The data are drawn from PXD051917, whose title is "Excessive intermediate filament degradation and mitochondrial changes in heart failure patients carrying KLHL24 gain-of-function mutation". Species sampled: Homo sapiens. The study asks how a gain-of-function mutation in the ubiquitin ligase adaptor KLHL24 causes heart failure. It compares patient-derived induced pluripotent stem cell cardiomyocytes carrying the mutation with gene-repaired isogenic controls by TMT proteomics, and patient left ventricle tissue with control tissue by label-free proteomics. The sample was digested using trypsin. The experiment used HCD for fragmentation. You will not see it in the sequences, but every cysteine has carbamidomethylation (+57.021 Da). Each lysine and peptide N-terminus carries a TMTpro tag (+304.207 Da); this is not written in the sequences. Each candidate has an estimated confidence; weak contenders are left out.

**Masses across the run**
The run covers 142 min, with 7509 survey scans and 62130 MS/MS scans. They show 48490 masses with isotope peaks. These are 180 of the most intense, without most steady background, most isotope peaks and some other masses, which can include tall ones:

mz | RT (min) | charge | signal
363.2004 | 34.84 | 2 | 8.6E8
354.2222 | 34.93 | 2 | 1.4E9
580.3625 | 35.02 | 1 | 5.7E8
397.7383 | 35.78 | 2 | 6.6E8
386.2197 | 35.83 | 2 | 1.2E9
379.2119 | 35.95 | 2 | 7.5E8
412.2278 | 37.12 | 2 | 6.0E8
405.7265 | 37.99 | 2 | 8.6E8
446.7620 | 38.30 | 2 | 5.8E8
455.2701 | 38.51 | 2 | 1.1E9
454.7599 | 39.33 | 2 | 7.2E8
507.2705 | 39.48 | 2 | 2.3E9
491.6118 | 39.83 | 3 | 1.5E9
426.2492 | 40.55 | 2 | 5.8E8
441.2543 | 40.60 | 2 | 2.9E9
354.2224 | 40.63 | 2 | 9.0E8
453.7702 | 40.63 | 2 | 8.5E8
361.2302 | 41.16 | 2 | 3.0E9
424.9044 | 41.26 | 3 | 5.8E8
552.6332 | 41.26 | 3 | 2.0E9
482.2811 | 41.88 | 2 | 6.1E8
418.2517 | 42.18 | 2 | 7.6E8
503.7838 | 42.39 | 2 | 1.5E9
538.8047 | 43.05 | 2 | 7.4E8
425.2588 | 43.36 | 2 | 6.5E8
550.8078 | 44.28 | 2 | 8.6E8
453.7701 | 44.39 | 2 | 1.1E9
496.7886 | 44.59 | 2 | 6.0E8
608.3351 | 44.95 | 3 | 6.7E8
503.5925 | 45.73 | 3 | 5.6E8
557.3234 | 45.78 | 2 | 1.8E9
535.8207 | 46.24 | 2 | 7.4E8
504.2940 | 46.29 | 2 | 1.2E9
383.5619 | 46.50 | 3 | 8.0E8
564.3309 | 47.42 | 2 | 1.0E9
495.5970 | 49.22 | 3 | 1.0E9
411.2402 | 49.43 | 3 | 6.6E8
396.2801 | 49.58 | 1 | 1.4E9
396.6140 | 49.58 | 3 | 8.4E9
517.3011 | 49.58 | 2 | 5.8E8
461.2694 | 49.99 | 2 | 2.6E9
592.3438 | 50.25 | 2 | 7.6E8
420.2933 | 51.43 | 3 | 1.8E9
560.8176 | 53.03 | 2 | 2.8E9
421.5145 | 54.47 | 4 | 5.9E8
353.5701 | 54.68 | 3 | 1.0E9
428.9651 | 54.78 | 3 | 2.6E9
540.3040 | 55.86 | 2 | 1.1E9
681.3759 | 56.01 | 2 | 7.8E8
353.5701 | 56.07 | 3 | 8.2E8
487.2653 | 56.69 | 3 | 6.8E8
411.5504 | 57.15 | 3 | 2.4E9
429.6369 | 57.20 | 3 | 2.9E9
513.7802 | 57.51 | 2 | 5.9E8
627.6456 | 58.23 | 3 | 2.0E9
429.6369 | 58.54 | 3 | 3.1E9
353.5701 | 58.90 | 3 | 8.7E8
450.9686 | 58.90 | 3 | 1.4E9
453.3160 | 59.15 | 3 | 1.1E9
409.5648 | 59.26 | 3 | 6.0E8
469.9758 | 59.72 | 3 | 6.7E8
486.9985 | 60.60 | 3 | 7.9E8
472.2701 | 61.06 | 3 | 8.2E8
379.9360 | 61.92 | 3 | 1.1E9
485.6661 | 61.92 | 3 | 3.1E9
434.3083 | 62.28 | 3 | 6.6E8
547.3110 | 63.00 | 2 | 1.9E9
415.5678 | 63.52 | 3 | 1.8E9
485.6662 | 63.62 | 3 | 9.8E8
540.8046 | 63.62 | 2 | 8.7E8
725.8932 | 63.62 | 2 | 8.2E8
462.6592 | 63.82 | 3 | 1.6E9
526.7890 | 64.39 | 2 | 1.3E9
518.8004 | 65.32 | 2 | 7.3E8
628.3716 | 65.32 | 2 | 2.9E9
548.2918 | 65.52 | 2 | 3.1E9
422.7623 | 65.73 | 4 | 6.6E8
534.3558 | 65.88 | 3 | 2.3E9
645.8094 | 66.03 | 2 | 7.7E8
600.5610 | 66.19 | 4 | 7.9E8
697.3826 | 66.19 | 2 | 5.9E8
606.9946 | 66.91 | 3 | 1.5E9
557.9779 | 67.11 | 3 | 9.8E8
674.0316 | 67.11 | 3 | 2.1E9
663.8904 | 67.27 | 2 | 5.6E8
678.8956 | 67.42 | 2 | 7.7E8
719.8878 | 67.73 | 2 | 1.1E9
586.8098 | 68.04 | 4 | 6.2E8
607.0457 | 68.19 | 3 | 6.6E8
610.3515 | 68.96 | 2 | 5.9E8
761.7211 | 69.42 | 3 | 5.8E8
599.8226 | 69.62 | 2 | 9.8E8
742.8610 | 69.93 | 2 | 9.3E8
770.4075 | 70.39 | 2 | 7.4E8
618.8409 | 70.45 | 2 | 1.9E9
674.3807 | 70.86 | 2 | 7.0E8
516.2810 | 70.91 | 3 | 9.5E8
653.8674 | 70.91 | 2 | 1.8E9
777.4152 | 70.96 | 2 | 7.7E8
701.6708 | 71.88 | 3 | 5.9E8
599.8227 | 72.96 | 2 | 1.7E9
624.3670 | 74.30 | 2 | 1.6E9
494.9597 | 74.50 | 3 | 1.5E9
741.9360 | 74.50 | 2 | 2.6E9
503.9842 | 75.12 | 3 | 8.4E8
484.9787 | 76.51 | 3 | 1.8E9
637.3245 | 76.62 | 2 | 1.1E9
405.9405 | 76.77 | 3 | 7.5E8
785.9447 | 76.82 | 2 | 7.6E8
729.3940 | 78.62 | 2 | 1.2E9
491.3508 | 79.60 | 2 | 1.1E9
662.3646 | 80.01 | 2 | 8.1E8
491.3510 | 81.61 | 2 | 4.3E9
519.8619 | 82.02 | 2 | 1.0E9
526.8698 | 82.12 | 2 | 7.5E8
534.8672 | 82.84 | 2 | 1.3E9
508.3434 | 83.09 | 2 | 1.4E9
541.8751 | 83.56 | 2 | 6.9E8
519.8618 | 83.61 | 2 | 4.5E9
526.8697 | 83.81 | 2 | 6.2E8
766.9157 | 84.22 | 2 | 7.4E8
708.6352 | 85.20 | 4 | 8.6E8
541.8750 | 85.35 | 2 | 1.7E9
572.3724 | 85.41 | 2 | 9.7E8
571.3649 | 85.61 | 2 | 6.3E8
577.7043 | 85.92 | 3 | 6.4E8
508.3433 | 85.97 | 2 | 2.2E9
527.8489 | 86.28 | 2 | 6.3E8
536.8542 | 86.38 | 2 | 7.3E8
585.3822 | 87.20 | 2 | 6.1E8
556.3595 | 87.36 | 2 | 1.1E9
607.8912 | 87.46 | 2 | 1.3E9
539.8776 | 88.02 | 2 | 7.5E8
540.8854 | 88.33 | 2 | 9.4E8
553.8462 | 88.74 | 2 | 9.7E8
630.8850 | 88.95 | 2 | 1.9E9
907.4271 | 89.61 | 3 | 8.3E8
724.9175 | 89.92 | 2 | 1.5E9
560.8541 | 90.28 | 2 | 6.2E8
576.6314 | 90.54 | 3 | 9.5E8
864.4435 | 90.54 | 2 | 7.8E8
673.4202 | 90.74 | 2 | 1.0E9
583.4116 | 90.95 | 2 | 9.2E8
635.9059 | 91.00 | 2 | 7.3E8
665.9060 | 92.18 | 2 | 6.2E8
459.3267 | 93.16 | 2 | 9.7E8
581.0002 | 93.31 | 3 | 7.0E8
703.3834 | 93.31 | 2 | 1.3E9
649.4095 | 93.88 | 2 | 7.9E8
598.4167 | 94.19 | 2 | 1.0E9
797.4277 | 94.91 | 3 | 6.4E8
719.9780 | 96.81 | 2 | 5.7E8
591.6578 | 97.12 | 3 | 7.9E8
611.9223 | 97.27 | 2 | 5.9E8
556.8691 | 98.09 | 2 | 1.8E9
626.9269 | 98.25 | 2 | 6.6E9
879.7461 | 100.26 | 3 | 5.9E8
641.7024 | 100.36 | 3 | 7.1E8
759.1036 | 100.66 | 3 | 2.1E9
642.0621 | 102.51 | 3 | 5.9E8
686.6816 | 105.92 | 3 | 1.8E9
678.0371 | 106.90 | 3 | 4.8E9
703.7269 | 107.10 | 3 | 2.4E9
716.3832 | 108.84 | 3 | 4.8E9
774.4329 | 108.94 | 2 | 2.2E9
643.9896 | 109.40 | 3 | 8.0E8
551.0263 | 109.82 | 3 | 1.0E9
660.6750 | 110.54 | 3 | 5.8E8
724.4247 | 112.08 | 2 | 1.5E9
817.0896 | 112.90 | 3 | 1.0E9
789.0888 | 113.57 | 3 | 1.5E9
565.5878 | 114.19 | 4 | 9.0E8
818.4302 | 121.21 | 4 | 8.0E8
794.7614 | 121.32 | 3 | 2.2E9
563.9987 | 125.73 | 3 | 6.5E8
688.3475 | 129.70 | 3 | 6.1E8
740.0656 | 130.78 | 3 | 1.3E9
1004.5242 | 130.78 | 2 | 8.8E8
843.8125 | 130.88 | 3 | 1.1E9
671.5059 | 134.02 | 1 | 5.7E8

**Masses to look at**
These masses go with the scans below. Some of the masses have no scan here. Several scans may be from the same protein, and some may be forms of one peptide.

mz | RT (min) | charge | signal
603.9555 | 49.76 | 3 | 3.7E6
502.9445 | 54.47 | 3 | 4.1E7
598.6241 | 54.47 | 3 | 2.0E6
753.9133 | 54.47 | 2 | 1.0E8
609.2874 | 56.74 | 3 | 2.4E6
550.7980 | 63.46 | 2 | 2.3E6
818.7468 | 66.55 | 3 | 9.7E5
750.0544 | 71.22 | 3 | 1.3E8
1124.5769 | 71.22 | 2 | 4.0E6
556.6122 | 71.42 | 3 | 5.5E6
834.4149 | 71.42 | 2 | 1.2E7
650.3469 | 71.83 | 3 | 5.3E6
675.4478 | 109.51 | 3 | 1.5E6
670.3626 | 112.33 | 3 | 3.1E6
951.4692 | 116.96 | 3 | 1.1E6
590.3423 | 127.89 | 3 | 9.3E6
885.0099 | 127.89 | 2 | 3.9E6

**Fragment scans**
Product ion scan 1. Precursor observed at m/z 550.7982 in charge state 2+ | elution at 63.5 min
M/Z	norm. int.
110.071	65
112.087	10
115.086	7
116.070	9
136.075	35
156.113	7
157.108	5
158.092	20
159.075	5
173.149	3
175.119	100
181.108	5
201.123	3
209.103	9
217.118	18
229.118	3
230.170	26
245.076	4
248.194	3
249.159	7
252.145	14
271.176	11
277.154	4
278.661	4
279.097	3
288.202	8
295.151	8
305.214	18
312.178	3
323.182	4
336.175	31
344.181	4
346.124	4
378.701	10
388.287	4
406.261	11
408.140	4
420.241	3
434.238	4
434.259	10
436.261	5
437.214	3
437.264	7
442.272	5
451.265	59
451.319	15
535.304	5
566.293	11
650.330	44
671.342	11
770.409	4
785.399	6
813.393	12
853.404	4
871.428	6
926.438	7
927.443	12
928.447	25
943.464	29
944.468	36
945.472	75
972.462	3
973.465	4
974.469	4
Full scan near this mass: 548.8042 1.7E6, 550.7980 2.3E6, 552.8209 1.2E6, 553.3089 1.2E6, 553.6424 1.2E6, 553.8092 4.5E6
Ranked matches: no reliable match

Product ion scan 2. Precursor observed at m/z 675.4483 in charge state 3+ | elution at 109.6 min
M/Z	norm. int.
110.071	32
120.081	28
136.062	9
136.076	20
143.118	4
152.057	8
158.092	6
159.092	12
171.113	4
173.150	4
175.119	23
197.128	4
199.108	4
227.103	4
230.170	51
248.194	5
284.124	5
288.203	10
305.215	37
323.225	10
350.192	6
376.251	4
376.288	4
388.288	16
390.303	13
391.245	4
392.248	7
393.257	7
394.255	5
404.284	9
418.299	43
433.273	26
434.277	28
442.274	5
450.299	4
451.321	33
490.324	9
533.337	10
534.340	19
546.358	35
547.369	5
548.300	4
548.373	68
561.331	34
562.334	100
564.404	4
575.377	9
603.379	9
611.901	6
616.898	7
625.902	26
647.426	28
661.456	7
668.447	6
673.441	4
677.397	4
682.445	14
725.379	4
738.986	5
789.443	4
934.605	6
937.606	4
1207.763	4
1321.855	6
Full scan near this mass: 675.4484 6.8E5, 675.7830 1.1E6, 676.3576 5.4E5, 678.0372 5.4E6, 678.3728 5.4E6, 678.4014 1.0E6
Ranked matches:
  IKELGTLIPK [0.99]
From: Transcription factor E3 (TFE3, P19532) (or a close relative)
Identified fragments:
* 305.215 = whole tag
* 390.303 = a1
* 392.248 = y8+++
* 418.299 = b1
* 451.321 = y1
* 490.324 = b3++
* 548.373 = y2
* 575.377 = b5++
* 616.898 = b6-H2O++
* 625.902 = b6++
* 661.456 = y3
* 673.441 = b7-H2O++
* 682.445 = b7++
* 738.986 = b8++

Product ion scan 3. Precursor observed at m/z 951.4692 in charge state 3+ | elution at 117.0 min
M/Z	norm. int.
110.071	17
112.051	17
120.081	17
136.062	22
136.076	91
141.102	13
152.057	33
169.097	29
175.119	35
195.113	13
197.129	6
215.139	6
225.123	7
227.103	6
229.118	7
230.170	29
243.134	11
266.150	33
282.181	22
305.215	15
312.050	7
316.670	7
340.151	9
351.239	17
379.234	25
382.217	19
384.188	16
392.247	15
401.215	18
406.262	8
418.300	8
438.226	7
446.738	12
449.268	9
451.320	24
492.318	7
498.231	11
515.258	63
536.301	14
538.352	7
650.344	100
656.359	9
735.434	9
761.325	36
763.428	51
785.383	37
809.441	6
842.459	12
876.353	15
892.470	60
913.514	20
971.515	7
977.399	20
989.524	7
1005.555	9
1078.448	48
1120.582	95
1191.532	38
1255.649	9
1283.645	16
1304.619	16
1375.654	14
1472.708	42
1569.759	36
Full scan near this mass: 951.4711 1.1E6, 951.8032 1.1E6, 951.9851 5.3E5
Ranked matches:
  SGSNLELDYPPALLTTDMDNPER [0.99]
From: Serine/threonine-protein kinase LMTK2 (LMTK2, Q8IWU2)
Identified fragments:
* 136.076 = imm(Y)
* 141.102 = internal PA-CO
* 169.097 = internal PA
* 175.119 = y1
* 195.113 = internal PP
* 197.129 = internal LT-H2O
* 215.139 = internal LT
* 225.123 = internal LE-H2O
* 227.103 = internal PE
* 229.118 = internal LD
* 243.134 = internal LE
* 266.150 = internal PPA
* 282.181 = internal PAL
* 305.215 = whole tag
* 379.234 = internal PPAL
* 384.188 = y3-NH3
* 392.247 = b1
* 401.215 = y3
* 449.268 = b2
* 492.318 = internal PPALL
* 498.231 = y4-NH3
* 515.258 = y4
* 536.301 = b3
* 650.344 = b4
* 735.434 = a5
* 761.325 = y6
* 763.428 = b5
* 785.383 = y14++
* 876.353 = y7
* 892.470 = b6
* 977.399 = y8
* 1005.555 = b7
* 1078.448 = y9
* 1120.582 = b8
* 1191.532 = y10
* 1255.649 = a9
* 1283.645 = b9
* 1304.619 = y11
* 1375.654 = y12
* 1472.708 = y13
* 1569.759 = y14

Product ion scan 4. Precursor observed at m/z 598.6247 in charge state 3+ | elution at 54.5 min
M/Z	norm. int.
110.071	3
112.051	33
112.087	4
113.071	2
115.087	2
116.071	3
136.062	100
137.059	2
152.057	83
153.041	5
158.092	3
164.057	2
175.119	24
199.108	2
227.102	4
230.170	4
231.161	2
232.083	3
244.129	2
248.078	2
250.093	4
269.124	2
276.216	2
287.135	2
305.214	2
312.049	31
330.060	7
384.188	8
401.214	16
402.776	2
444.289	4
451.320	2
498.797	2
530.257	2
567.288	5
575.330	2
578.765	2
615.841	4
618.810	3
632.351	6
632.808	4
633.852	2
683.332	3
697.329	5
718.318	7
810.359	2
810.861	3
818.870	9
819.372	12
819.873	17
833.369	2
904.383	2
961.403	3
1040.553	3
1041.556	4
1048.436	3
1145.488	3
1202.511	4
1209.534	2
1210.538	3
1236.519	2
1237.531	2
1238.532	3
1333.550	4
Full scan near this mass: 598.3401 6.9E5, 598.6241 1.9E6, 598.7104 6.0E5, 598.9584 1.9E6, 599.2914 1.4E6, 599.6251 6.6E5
Ranked matches:
  RMGPSGGEGMEPER [0.99]
From: LIM and SH3 domain protein 1 (LASP1, Q14847)
Identified fragments:
* 112.087 = imm(R-NH3)
* 158.092 = y1-NH3
* 175.119 = y1
* 231.161 = b1++
* 287.135 = y2-NH3
* 305.214 = whole tag
* 384.188 = y3-NH3
* 401.214 = y3
* 530.257 = y4
* 567.288 = b9++
* 575.330 = b2-NH3
* 632.351 = b3-NH3
* 632.808 = b10++
* 697.329 = b11++
* 718.318 = y6
* 904.383 = y8
* 961.403 = y9
* 1048.436 = y10
* 1145.488 = y11
* 1202.511 = y12
* 1333.550 = y13

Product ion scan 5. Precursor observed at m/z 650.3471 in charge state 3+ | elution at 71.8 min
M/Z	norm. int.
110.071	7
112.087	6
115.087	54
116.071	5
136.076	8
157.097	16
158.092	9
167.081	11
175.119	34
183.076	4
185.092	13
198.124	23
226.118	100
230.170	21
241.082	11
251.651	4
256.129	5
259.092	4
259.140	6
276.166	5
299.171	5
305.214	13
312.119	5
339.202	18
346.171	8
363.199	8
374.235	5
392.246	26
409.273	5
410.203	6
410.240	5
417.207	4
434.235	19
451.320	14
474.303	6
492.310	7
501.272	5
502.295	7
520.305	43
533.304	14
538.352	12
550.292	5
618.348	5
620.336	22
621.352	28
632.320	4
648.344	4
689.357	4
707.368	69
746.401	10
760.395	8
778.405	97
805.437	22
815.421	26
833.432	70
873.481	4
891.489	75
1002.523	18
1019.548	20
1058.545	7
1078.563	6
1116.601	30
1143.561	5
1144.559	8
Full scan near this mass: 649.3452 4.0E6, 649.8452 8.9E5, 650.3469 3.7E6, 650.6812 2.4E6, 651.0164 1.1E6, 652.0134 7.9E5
Ranked matches:
  SQEPSPQLASSVASTR [0.99]
From: PDZ and LIM domain protein 5 (PDLIM5, Q96HC4)
Identified fragments:
* 112.087 = imm(R-NH3)
* 157.097 = internal PS-CO
* 158.092 = y1-NH3
* 167.081 = internal PS-H2O
* 175.119 = y1
* 185.092 = internal PS
* 198.124 = internal PQ-CO
* 226.118 = internal PQ
* 259.140 = y2-NH3
* 276.166 = y2
* 305.214 = whole tag
* 339.202 = internal PQL
* 346.171 = y3-NH3
* 363.199 = y3
* 392.246 = b1
* 410.203 = internal PSPQ
* 410.240 = internal PQLA
* 417.207 = y4-NH3
* 434.235 = y4
* 492.310 = a2
* 501.272 = y10-H2O++
* 502.295 = b2-H2O
* 520.305 = b2
* 533.304 = y5
* 550.292 = y11-NH3++
* 620.336 = y6
* 621.352 = a3
* 632.320 = b3-NH3
* 689.357 = y7-H2O
* 707.368 = y7
* 746.401 = b4
* 760.395 = y8-H2O
* 778.405 = y8
* 805.437 = a5
* 815.421 = b5-H2O
* 833.432 = b5
* 873.481 = y9-H2O
* 891.489 = y9
* 1002.523 = y10-NH3
* 1019.548 = y10
* 1058.545 = b7
* 1116.601 = y11

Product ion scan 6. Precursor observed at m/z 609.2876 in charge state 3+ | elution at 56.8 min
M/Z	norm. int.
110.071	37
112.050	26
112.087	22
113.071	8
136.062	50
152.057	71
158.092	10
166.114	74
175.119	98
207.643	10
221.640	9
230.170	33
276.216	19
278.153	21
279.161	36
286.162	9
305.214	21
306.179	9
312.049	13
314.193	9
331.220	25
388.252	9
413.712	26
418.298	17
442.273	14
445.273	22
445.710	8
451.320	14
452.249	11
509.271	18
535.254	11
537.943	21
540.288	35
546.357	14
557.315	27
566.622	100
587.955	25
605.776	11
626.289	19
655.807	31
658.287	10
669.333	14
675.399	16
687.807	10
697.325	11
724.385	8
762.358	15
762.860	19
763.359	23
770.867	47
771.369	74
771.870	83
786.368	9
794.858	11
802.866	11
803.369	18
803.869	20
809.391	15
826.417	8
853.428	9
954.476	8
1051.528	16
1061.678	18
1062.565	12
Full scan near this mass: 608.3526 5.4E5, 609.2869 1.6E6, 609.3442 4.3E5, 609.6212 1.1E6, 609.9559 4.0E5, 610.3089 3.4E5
Ranked matches:
  M(ox)GPSGGEGM(ox)EPERR [0.90]
From: LIM and SH3 domain protein 1 (LASP1, Q14847)
Identified fragments:
* 112.087 = imm(R-NH3)
* 158.092 = y1-NH3
* 166.114 = y2++
* 175.119 = y1
* 279.161 = y4++
* 305.214 = whole tag
* 314.193 = y2-NH3
* 331.220 = y2
* 413.712 = y7-CH4SO++
* 445.273 = b2-CH4SO
* 445.710 = y7++
* 452.249 = b1
* 509.271 = b2
* 540.288 = y4-NH3
* 557.315 = y4
* 587.955 = p-CH4SO+++
* 655.807 = y13-CH4SO++
* 669.333 = y5-NH3
* 687.807 = y13++
* 826.417 = y7-CH4SO

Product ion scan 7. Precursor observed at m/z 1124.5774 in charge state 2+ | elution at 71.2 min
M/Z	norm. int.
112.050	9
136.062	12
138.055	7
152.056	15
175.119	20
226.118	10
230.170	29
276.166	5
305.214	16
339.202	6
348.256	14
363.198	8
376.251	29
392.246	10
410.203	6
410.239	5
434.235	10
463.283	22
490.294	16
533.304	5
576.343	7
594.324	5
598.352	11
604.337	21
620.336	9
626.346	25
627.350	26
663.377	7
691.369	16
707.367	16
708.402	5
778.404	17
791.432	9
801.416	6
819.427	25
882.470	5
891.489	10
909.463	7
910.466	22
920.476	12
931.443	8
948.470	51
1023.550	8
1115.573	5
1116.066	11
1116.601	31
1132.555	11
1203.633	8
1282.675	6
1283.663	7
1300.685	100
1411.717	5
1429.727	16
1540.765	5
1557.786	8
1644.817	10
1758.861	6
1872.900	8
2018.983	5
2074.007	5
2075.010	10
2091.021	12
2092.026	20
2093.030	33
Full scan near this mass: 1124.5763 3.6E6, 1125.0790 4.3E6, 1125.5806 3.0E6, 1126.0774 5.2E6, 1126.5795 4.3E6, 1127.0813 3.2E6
Against scan 5, this peptide measures about 299.12 Da heavier. Recurring here: scan 5's y3, y4, y5, y6, y7, y8, y9 and y11. Shifted by that mass: scan 5's b1 to 691.369 (b4 here), b2 to 819.427 (b5 here), b5 to 1132.555 (b8 here).
Ranked matches:
  ANNSQEPSPQLASSVASTR [0.99]
From: PDZ and LIM domain protein 5 (PDLIM5, Q96HC4)
Identified fragments:
* 175.119 = y1
* 226.118 = internal PQ
* 276.166 = y2
* 305.214 = whole tag
* 339.202 = internal PQL
* 348.256 = a1
* 363.198 = y3
* 376.251 = b1
* 410.203 = internal PSPQ
* 410.239 = internal PQLA
* 434.235 = y4
* 490.294 = b2
* 533.304 = y5
* 576.343 = a3
* 594.324 = internal PSPQLA
* 604.337 = b3
* 620.336 = y6
* 663.377 = a4
* 691.369 = b4
* 707.367 = y7
* 778.404 = y8
* 791.432 = a5
* 801.416 = b5-H2O
* 819.427 = b5
* 891.489 = y9
* 920.476 = a6
* 931.443 = b6-NH3
* 948.470 = b6
* 1115.573 = p-H2O++
* 1116.066 = p-NH3++
* 1116.601 = y11
* 1132.555 = b8
* 1203.633 = y12
* 1282.675 = y13-H2O
* 1283.663 = y13-NH3
* 1300.685 = y13
* 1411.717 = y14-H2O
* 1429.727 = y14
* 1540.765 = y15-NH3
* 1557.786 = y15
* 1644.817 = y16
* 1758.861 = y17
* 1872.900 = y18

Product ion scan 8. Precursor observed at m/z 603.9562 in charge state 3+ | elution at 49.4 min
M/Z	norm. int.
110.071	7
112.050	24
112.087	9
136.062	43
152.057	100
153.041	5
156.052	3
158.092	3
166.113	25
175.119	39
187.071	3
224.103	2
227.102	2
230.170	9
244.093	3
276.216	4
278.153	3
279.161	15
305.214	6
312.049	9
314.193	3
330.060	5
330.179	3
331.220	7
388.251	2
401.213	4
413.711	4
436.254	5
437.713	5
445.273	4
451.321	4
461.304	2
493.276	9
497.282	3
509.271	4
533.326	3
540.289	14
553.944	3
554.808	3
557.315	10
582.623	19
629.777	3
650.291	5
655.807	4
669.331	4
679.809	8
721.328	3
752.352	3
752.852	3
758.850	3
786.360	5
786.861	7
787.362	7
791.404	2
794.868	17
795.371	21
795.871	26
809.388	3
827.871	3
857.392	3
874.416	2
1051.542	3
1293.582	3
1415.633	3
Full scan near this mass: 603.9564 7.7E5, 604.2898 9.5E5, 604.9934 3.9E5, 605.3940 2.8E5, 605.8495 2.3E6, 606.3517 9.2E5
Against scan 6, the neutral mass is about 15.99 Da lighter. The peaks in common include scan 6's b2, y1, y2, y2++, y4 and y4++. Moved by the same mass, divided by the ion's charge: that scan's y7++ to 437.713, y13++ to 679.809.
Ranked matches:
  M(ox)GPSGGEGMEPERR [0.90]
From: LIM and SH3 domain protein 1 (LASP1, Q14847)
Identified fragments:
* 112.087 = imm(R-NH3)
* 158.092 = y1-NH3
* 166.113 = y2++
* 175.119 = y1
* 244.093 = internal GGE
* 279.161 = y4++
* 305.214 = whole tag
* 314.193 = y2-NH3
* 331.220 = y2
* 437.713 = y7++
* 445.273 = b2-CH4SO
* 509.271 = b2
* 540.289 = y4-NH3
* 557.315 = y4
* 582.623 = p-CH4SO+++
* 669.331 = y5-NH3
* 679.809 = y13++
* 857.392 = y7-NH3
* 874.416 = y7
* 1415.633 = b12-CH4SO

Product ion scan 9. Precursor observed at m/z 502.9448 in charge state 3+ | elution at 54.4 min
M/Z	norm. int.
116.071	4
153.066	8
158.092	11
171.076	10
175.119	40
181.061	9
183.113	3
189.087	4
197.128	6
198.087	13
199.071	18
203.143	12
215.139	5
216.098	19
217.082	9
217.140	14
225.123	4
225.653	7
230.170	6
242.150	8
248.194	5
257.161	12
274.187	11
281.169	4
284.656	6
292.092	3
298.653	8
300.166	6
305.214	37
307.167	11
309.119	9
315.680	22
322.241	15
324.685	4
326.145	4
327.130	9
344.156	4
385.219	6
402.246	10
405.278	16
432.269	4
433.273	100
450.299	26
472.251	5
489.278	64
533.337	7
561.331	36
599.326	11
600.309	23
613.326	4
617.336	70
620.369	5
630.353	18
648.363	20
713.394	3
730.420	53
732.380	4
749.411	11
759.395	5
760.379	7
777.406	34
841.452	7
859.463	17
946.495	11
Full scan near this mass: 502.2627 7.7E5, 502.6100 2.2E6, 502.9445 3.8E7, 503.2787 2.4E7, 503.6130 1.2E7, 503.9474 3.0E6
Ranked matches:
  QQSELQSQVR [0.99]
From: LIM and SH3 domain protein 1 (LASP1, Q14847)
Identified fragments:
* 158.092 = y1-NH3
* 175.119 = y1
* 189.087 = internal SE-CO
* 198.087 = internal QS-H2O
* 199.071 = internal SE-H2O
* 216.098 = internal QS
* 217.082 = internal SE
* 242.150 = internal LQ
* 257.161 = y2-NH3
* 274.187 = y2
* 300.166 = y5-H2O++
* 305.214 = whole tag
* 326.145 = internal QSQ-H2O
* 344.156 = internal QSQ
* 385.219 = y3-NH3
* 402.246 = y3
* 405.278 = a1
* 433.273 = b1
* 472.251 = y4-NH3
* 489.278 = y4
* 533.337 = a2
* 561.331 = b2
* 599.326 = y5-H2O
* 600.309 = y5-NH3
* 617.336 = y5
* 620.369 = a3
* 630.353 = b3-H2O
* 648.363 = b3
* 713.394 = y6-NH3
* 730.420 = y6
* 749.411 = a4
* 759.395 = b4-H2O
* 760.379 = b4-NH3
* 777.406 = b4
* 841.452 = y7-H2O
* 859.463 = y7
* 946.495 = y8

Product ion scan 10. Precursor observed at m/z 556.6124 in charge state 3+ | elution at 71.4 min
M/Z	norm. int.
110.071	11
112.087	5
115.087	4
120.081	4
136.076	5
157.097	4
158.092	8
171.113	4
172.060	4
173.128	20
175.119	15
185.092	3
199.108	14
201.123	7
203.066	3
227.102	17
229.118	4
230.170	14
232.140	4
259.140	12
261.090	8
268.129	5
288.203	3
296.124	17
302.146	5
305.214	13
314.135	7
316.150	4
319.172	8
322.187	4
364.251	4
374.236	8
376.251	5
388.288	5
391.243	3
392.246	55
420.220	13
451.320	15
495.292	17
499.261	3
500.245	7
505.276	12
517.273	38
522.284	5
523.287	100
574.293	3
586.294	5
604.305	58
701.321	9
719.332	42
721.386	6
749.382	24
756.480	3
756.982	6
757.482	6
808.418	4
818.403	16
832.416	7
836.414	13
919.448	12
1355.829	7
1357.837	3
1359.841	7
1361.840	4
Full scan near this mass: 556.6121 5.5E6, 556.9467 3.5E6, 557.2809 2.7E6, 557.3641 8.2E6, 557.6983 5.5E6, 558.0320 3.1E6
Ranked matches:
  SMPESLDSPTSGR [0.99]
From: PDZ and LIM domain protein 5 (PDLIM5, Q96HC4)
Identified fragments:
* 112.087 = imm(R-NH3)
* 157.097 = internal SP-CO
* 158.092 = y1-NH3
* 171.113 = internal PT-CO
* 173.128 = internal SL-CO
* 175.119 = y1
* 185.092 = internal SP
* 199.108 = internal PT
* 201.123 = internal SL
* 203.066 = internal DS
* 227.102 = internal PE
* 229.118 = internal LD
* 232.140 = y2
* 259.140 = y5++
* 296.124 = internal PES-H2O
* 302.146 = y3-NH3
* 305.214 = whole tag
* 314.135 = internal PES
* 316.150 = internal SLD
* 319.172 = y3
* 364.251 = a1
* 392.246 = b1
* 420.220 = y4
* 495.292 = a2
* 499.261 = y5-H2O
* 500.245 = y5-NH3
* 505.276 = b2-H2O
* 517.273 = y5
* 523.287 = b2
* 586.294 = y6-H2O
* 604.305 = y6
* 701.321 = y7-H2O
* 719.332 = y7
* 721.386 = a4
* 749.382 = b4
* 808.418 = a5
* 818.403 = b5-H2O
* 832.416 = y8
* 836.414 = b5
* 919.448 = y9

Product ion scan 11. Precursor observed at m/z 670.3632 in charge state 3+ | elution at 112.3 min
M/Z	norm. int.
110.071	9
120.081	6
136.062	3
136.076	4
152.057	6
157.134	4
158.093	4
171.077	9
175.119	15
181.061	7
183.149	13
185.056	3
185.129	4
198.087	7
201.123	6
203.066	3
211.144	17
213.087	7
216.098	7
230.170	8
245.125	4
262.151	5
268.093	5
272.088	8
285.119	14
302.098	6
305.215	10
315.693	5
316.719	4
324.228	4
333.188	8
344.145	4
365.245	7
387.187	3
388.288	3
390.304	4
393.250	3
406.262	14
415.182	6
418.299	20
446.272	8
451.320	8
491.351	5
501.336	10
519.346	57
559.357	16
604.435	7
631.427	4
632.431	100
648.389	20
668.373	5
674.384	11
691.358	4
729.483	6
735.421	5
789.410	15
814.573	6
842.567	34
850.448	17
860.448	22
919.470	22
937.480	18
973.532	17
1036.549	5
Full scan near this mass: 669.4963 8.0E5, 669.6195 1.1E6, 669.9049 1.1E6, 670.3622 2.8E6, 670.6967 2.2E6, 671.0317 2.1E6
Ranked matches:
  LTESDSVLADDILASR [0.99]
From: Serine/threonine-protein kinase LMTK2 (LMTK2, Q8IWU2)
Identified fragments:
* 157.134 = internal LA-CO
* 158.093 = y1-NH3
* 175.119 = y1
* 185.056 = internal SD-H2O
* 185.129 = internal LA
* 203.066 = internal SD
* 245.125 = y2-NH3
* 262.151 = y2
* 302.098 = internal ADD
* 305.215 = whole tag
* 333.188 = y3
* 344.145 = internal DDI
* 390.304 = a1
* 415.182 = internal LADD
* 418.299 = b1
* 446.272 = y4
* 491.351 = a2
* 501.336 = b2-H2O
* 519.346 = b2
* 559.357 = y5
* 648.389 = b3
* 674.384 = y6
* 735.421 = b4
* 789.410 = y7
* 850.448 = b5
* 860.448 = y8
* 919.470 = b6-H2O
* 937.480 = b6
* 973.532 = y9
* 1036.549 = b7

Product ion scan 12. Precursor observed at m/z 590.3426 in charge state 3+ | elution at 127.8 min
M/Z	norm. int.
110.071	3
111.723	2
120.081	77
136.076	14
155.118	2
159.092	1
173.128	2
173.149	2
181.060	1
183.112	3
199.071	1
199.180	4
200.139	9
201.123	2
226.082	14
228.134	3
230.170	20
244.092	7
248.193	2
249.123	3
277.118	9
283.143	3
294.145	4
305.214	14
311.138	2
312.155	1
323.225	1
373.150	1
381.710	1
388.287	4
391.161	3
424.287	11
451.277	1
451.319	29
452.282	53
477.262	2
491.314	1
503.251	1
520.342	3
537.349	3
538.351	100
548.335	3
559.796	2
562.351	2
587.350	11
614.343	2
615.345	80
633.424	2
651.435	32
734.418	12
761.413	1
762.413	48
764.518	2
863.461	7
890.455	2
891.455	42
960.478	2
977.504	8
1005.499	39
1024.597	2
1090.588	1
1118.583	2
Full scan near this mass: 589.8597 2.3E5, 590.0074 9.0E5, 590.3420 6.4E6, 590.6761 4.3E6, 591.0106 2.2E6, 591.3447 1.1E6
Ranked matches:
  FYFENLLSK [0.99]
From: Calcium/calmodulin-dependent protein kinase type II subunit gamma (CAMK2G, Q13555)
Identified fragments:
* 120.081 = imm(F)
* 136.076 = imm(Y)
* 173.128 = internal LS-CO
* 183.112 = internal LS-H2O
* 200.139 = internal NL-CO
* 201.123 = internal LS
* 226.082 = internal EN-H2O
* 228.134 = internal NL
* 244.092 = internal EN
* 249.123 = internal FE-CO
* 277.118 = internal FE
* 283.143 = internal YF-CO
* 305.214 = whole tag
* 311.138 = internal YF
* 373.150 = internal FEN-H2O
* 391.161 = internal FEN
* 424.287 = a1
* 451.319 = y1
* 452.282 = b1
* 520.342 = y2-H2O
* 538.351 = y2
* 587.350 = a2
* 615.345 = b2
* 633.424 = y3-H2O
* 651.435 = y3
* 734.418 = a3
* 762.413 = b3
* 764.518 = y4
* 863.461 = a4
* 891.455 = b4
* 977.504 = a5
* 1005.499 = b5
* 1090.588 = a6
* 1118.583 = b6

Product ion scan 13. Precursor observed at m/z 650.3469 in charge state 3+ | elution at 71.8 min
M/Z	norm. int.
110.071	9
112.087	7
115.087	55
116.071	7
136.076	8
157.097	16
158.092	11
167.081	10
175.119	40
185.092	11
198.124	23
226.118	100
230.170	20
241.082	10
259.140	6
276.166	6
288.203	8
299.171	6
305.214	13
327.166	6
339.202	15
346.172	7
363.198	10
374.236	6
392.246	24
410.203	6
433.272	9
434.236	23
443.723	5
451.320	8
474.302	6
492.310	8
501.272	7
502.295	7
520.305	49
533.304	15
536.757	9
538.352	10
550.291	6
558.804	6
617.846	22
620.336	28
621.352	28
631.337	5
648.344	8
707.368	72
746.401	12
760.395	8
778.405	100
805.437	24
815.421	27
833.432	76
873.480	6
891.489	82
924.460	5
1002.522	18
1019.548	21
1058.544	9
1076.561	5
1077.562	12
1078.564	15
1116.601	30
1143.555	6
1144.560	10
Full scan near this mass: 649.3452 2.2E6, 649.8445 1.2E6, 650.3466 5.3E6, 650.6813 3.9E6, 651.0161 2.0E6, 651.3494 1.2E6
Same precursor as scan 5 and at about the same time. Recurring here: that scan's y4, y5, y6, y7, y8, y9, y10 and y11.
Ranked matches:
  SQEPSPQLASSVASTR [0.99]
From: PDZ and LIM domain protein 5 (PDLIM5, Q96HC4)
Identified fragments:
* 112.087 = imm(R-NH3)
* 157.097 = internal PS-CO
* 158.092 = y1-NH3
* 167.081 = internal PS-H2O
* 175.119 = y1
* 185.092 = internal PS
* 198.124 = internal PQ-CO
* 226.118 = internal PQ
* 259.140 = y2-NH3
* 276.166 = y2
* 305.214 = whole tag
* 339.202 = internal PQL
* 346.172 = y3-NH3
* 363.198 = y3
* 392.246 = b1
* 410.203 = internal PSPQ
* 434.236 = y4
* 492.310 = a2
* 501.272 = y10-H2O++
* 502.295 = b2-H2O
* 520.305 = b2
* 533.304 = y5
* 550.291 = y11-NH3++
* 558.804 = y11++
* 620.336 = y6
* 621.352 = a3
* 631.337 = b3-H2O
* 707.368 = y7
* 746.401 = b4
* 760.395 = y8-H2O
* 778.405 = y8
* 805.437 = a5
* 815.421 = b5-H2O
* 833.432 = b5
* 873.480 = y9-H2O
* 891.489 = y9
* 1002.522 = y10-NH3
* 1019.548 = y10
* 1058.544 = b7
* 1116.601 = y11

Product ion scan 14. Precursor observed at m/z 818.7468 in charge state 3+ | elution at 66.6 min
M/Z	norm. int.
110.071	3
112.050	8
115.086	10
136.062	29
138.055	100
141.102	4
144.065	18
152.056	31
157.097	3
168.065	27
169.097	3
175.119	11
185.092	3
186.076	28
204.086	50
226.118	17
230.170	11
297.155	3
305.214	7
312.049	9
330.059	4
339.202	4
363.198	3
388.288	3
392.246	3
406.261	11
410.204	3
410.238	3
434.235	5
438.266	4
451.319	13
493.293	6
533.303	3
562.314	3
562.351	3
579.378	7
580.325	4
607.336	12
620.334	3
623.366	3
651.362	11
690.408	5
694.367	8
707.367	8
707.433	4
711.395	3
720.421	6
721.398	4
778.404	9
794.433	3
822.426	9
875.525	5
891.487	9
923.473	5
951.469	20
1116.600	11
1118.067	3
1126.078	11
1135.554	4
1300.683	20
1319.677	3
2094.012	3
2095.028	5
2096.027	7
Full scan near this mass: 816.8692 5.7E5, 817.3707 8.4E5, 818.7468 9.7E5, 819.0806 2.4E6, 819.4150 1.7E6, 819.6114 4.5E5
Ranked matches:
  TSNSQEPSPQLASSVASTR, carrying O-linked sugar of composition HexNAc1 (+203.079 Da) at an undetermined site [0.90]
From: a variant or close relative of PDZ and LIM domain protein 5 (PDLIM5, Q96HC4)
Identified fragments:
* 138.055 = oxonium HexNAc fragment
* 144.065 = oxonium HexNAc fragment
* 157.097 = internal PS-CO
* 168.065 = oxonium HexNAc-2H2O
* 175.119 = y1
* 185.092 = internal PS
* 186.076 = oxonium HexNAc-H2O
* 204.086 = oxonium HexNAc
* 226.118 = internal PQ
* 305.214 = whole tag
* 339.202 = internal PQL
* 363.198 = y3
* 406.261 = b1
* 410.204 = internal PSPQ
* 410.238 = internal PQLA
* 434.235 = y4
* 493.293 = b2
* 533.303 = y5
* 607.336 = b3
* 620.334 = y6
* 694.367 = b4
* 707.367 = y7
* 778.404 = y8
* 794.433 = a5
* 822.426 = b5
* 891.487 = y9
* 923.473 = a6
* 951.469 = b6
* 1116.600 = y11
* 1126.078 = Y0++
* 1135.554 = b8
* 1300.683 = y13

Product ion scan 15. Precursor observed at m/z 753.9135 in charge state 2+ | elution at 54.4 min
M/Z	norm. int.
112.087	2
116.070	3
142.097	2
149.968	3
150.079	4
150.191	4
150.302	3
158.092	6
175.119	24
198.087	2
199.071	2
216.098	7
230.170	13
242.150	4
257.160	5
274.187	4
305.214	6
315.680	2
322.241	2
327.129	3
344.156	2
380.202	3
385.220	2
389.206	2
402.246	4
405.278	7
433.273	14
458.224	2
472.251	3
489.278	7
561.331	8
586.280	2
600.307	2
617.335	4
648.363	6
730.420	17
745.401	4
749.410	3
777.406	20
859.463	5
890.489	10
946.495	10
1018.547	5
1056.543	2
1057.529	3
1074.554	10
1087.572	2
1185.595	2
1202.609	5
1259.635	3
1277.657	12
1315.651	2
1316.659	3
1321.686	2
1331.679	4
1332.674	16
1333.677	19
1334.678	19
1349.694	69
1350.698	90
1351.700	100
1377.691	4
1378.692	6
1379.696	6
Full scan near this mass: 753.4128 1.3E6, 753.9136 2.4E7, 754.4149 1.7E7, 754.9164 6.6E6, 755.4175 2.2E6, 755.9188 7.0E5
Same neutral mass as scan 9, in a different charge state and at about the same time. The peaks in common include that scan's y1, y2, y3, y4, y5, y6, y7 and y8.
Ranked matches:
  QQSELQSQVR [0.99]
From: LIM and SH3 domain protein 1 (LASP1, Q14847)
Identified fragments:
* 112.087 = imm(R-NH3)
* 158.092 = y1-NH3
* 175.119 = y1
* 257.160 = y2-NH3
* 274.187 = y2
* 305.214 = whole tag
* 344.156 = internal QSQ
* 385.220 = y3-NH3
* 402.246 = y3
* 405.278 = a1
* 433.273 = b1
* 458.224 = internal QSEL
* 472.251 = y4-NH3
* 489.278 = y4
* 561.331 = b2
* 600.307 = y5-NH3
* 617.335 = y5
* 648.363 = b3
* 730.420 = y6
* 745.401 = p-NH3++
* 749.410 = a4
* 777.406 = b4
* 859.463 = y7
* 890.489 = b5
* 946.495 = y8
* 1018.547 = b6
* 1056.543 = y9-H2O
* 1057.529 = y9-NH3
* 1074.554 = y9
* 1087.572 = b7-H2O

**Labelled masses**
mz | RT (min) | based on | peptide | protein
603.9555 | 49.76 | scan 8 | M(ox)GPSGGEGMEPERR | LASP1
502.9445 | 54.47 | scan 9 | QQSELQSQVR | LASP1
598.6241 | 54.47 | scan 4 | RMGPSGGEGMEPER | LASP1
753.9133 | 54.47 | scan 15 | QQSELQSQVR | LASP1
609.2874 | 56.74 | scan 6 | M(ox)GPSGGEGM(ox)EPERR | LASP1
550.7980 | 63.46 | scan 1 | unknown | -
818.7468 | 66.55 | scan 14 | TSNSQEPSPQLASSVASTR and O-linked sugar of composition HexNAc1 (+203.079 Da), position not fixed by the fragments | a variant or close relative of PDLIM5
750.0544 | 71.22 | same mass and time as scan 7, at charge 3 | ANNSQEPSPQLASSVASTR | PDLIM5
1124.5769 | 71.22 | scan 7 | ANNSQEPSPQLASSVASTR | PDLIM5
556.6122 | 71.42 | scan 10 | SMPESLDSPTSGR | PDLIM5
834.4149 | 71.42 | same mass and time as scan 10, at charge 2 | SMPESLDSPTSGR | PDLIM5
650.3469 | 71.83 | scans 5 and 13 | SQEPSPQLASSVASTR | PDLIM5
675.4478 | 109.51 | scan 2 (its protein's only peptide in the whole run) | IKELGTLIPK | TFE3 (or a close relative) (rests on one peptide)
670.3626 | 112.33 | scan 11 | LTESDSVLADDILASR | LMTK2
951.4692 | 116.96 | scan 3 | SGSNLELDYPPALLTTDMDNPER | LMTK2
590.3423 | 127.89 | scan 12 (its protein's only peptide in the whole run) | FYFENLLSK | CAMK2G (rests on one peptide)
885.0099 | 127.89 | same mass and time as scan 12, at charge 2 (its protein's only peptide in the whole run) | FYFENLLSK | CAMK2G (rests on one peptide)

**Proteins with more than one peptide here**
- Scans 3 and 11: 2 peptides of Serine/threonine-protein kinase LMTK2 (LMTK2, Q8IWU2). These scans cover residues 559-581 and 896-911 of its 1503 residues.
- Scans 4, 6, 8, 9 and 15: 3 peptides of LIM and SH3 domain protein 1 (LASP1, Q14847). These scans cover residues 76-85 and 130-144 of its 261 residues.
- Scans 5, 7, 10, 13 and 14: 4 peptides of PDZ and LIM domain protein 5 (PDLIM5, Q96HC4) or of its close relatives.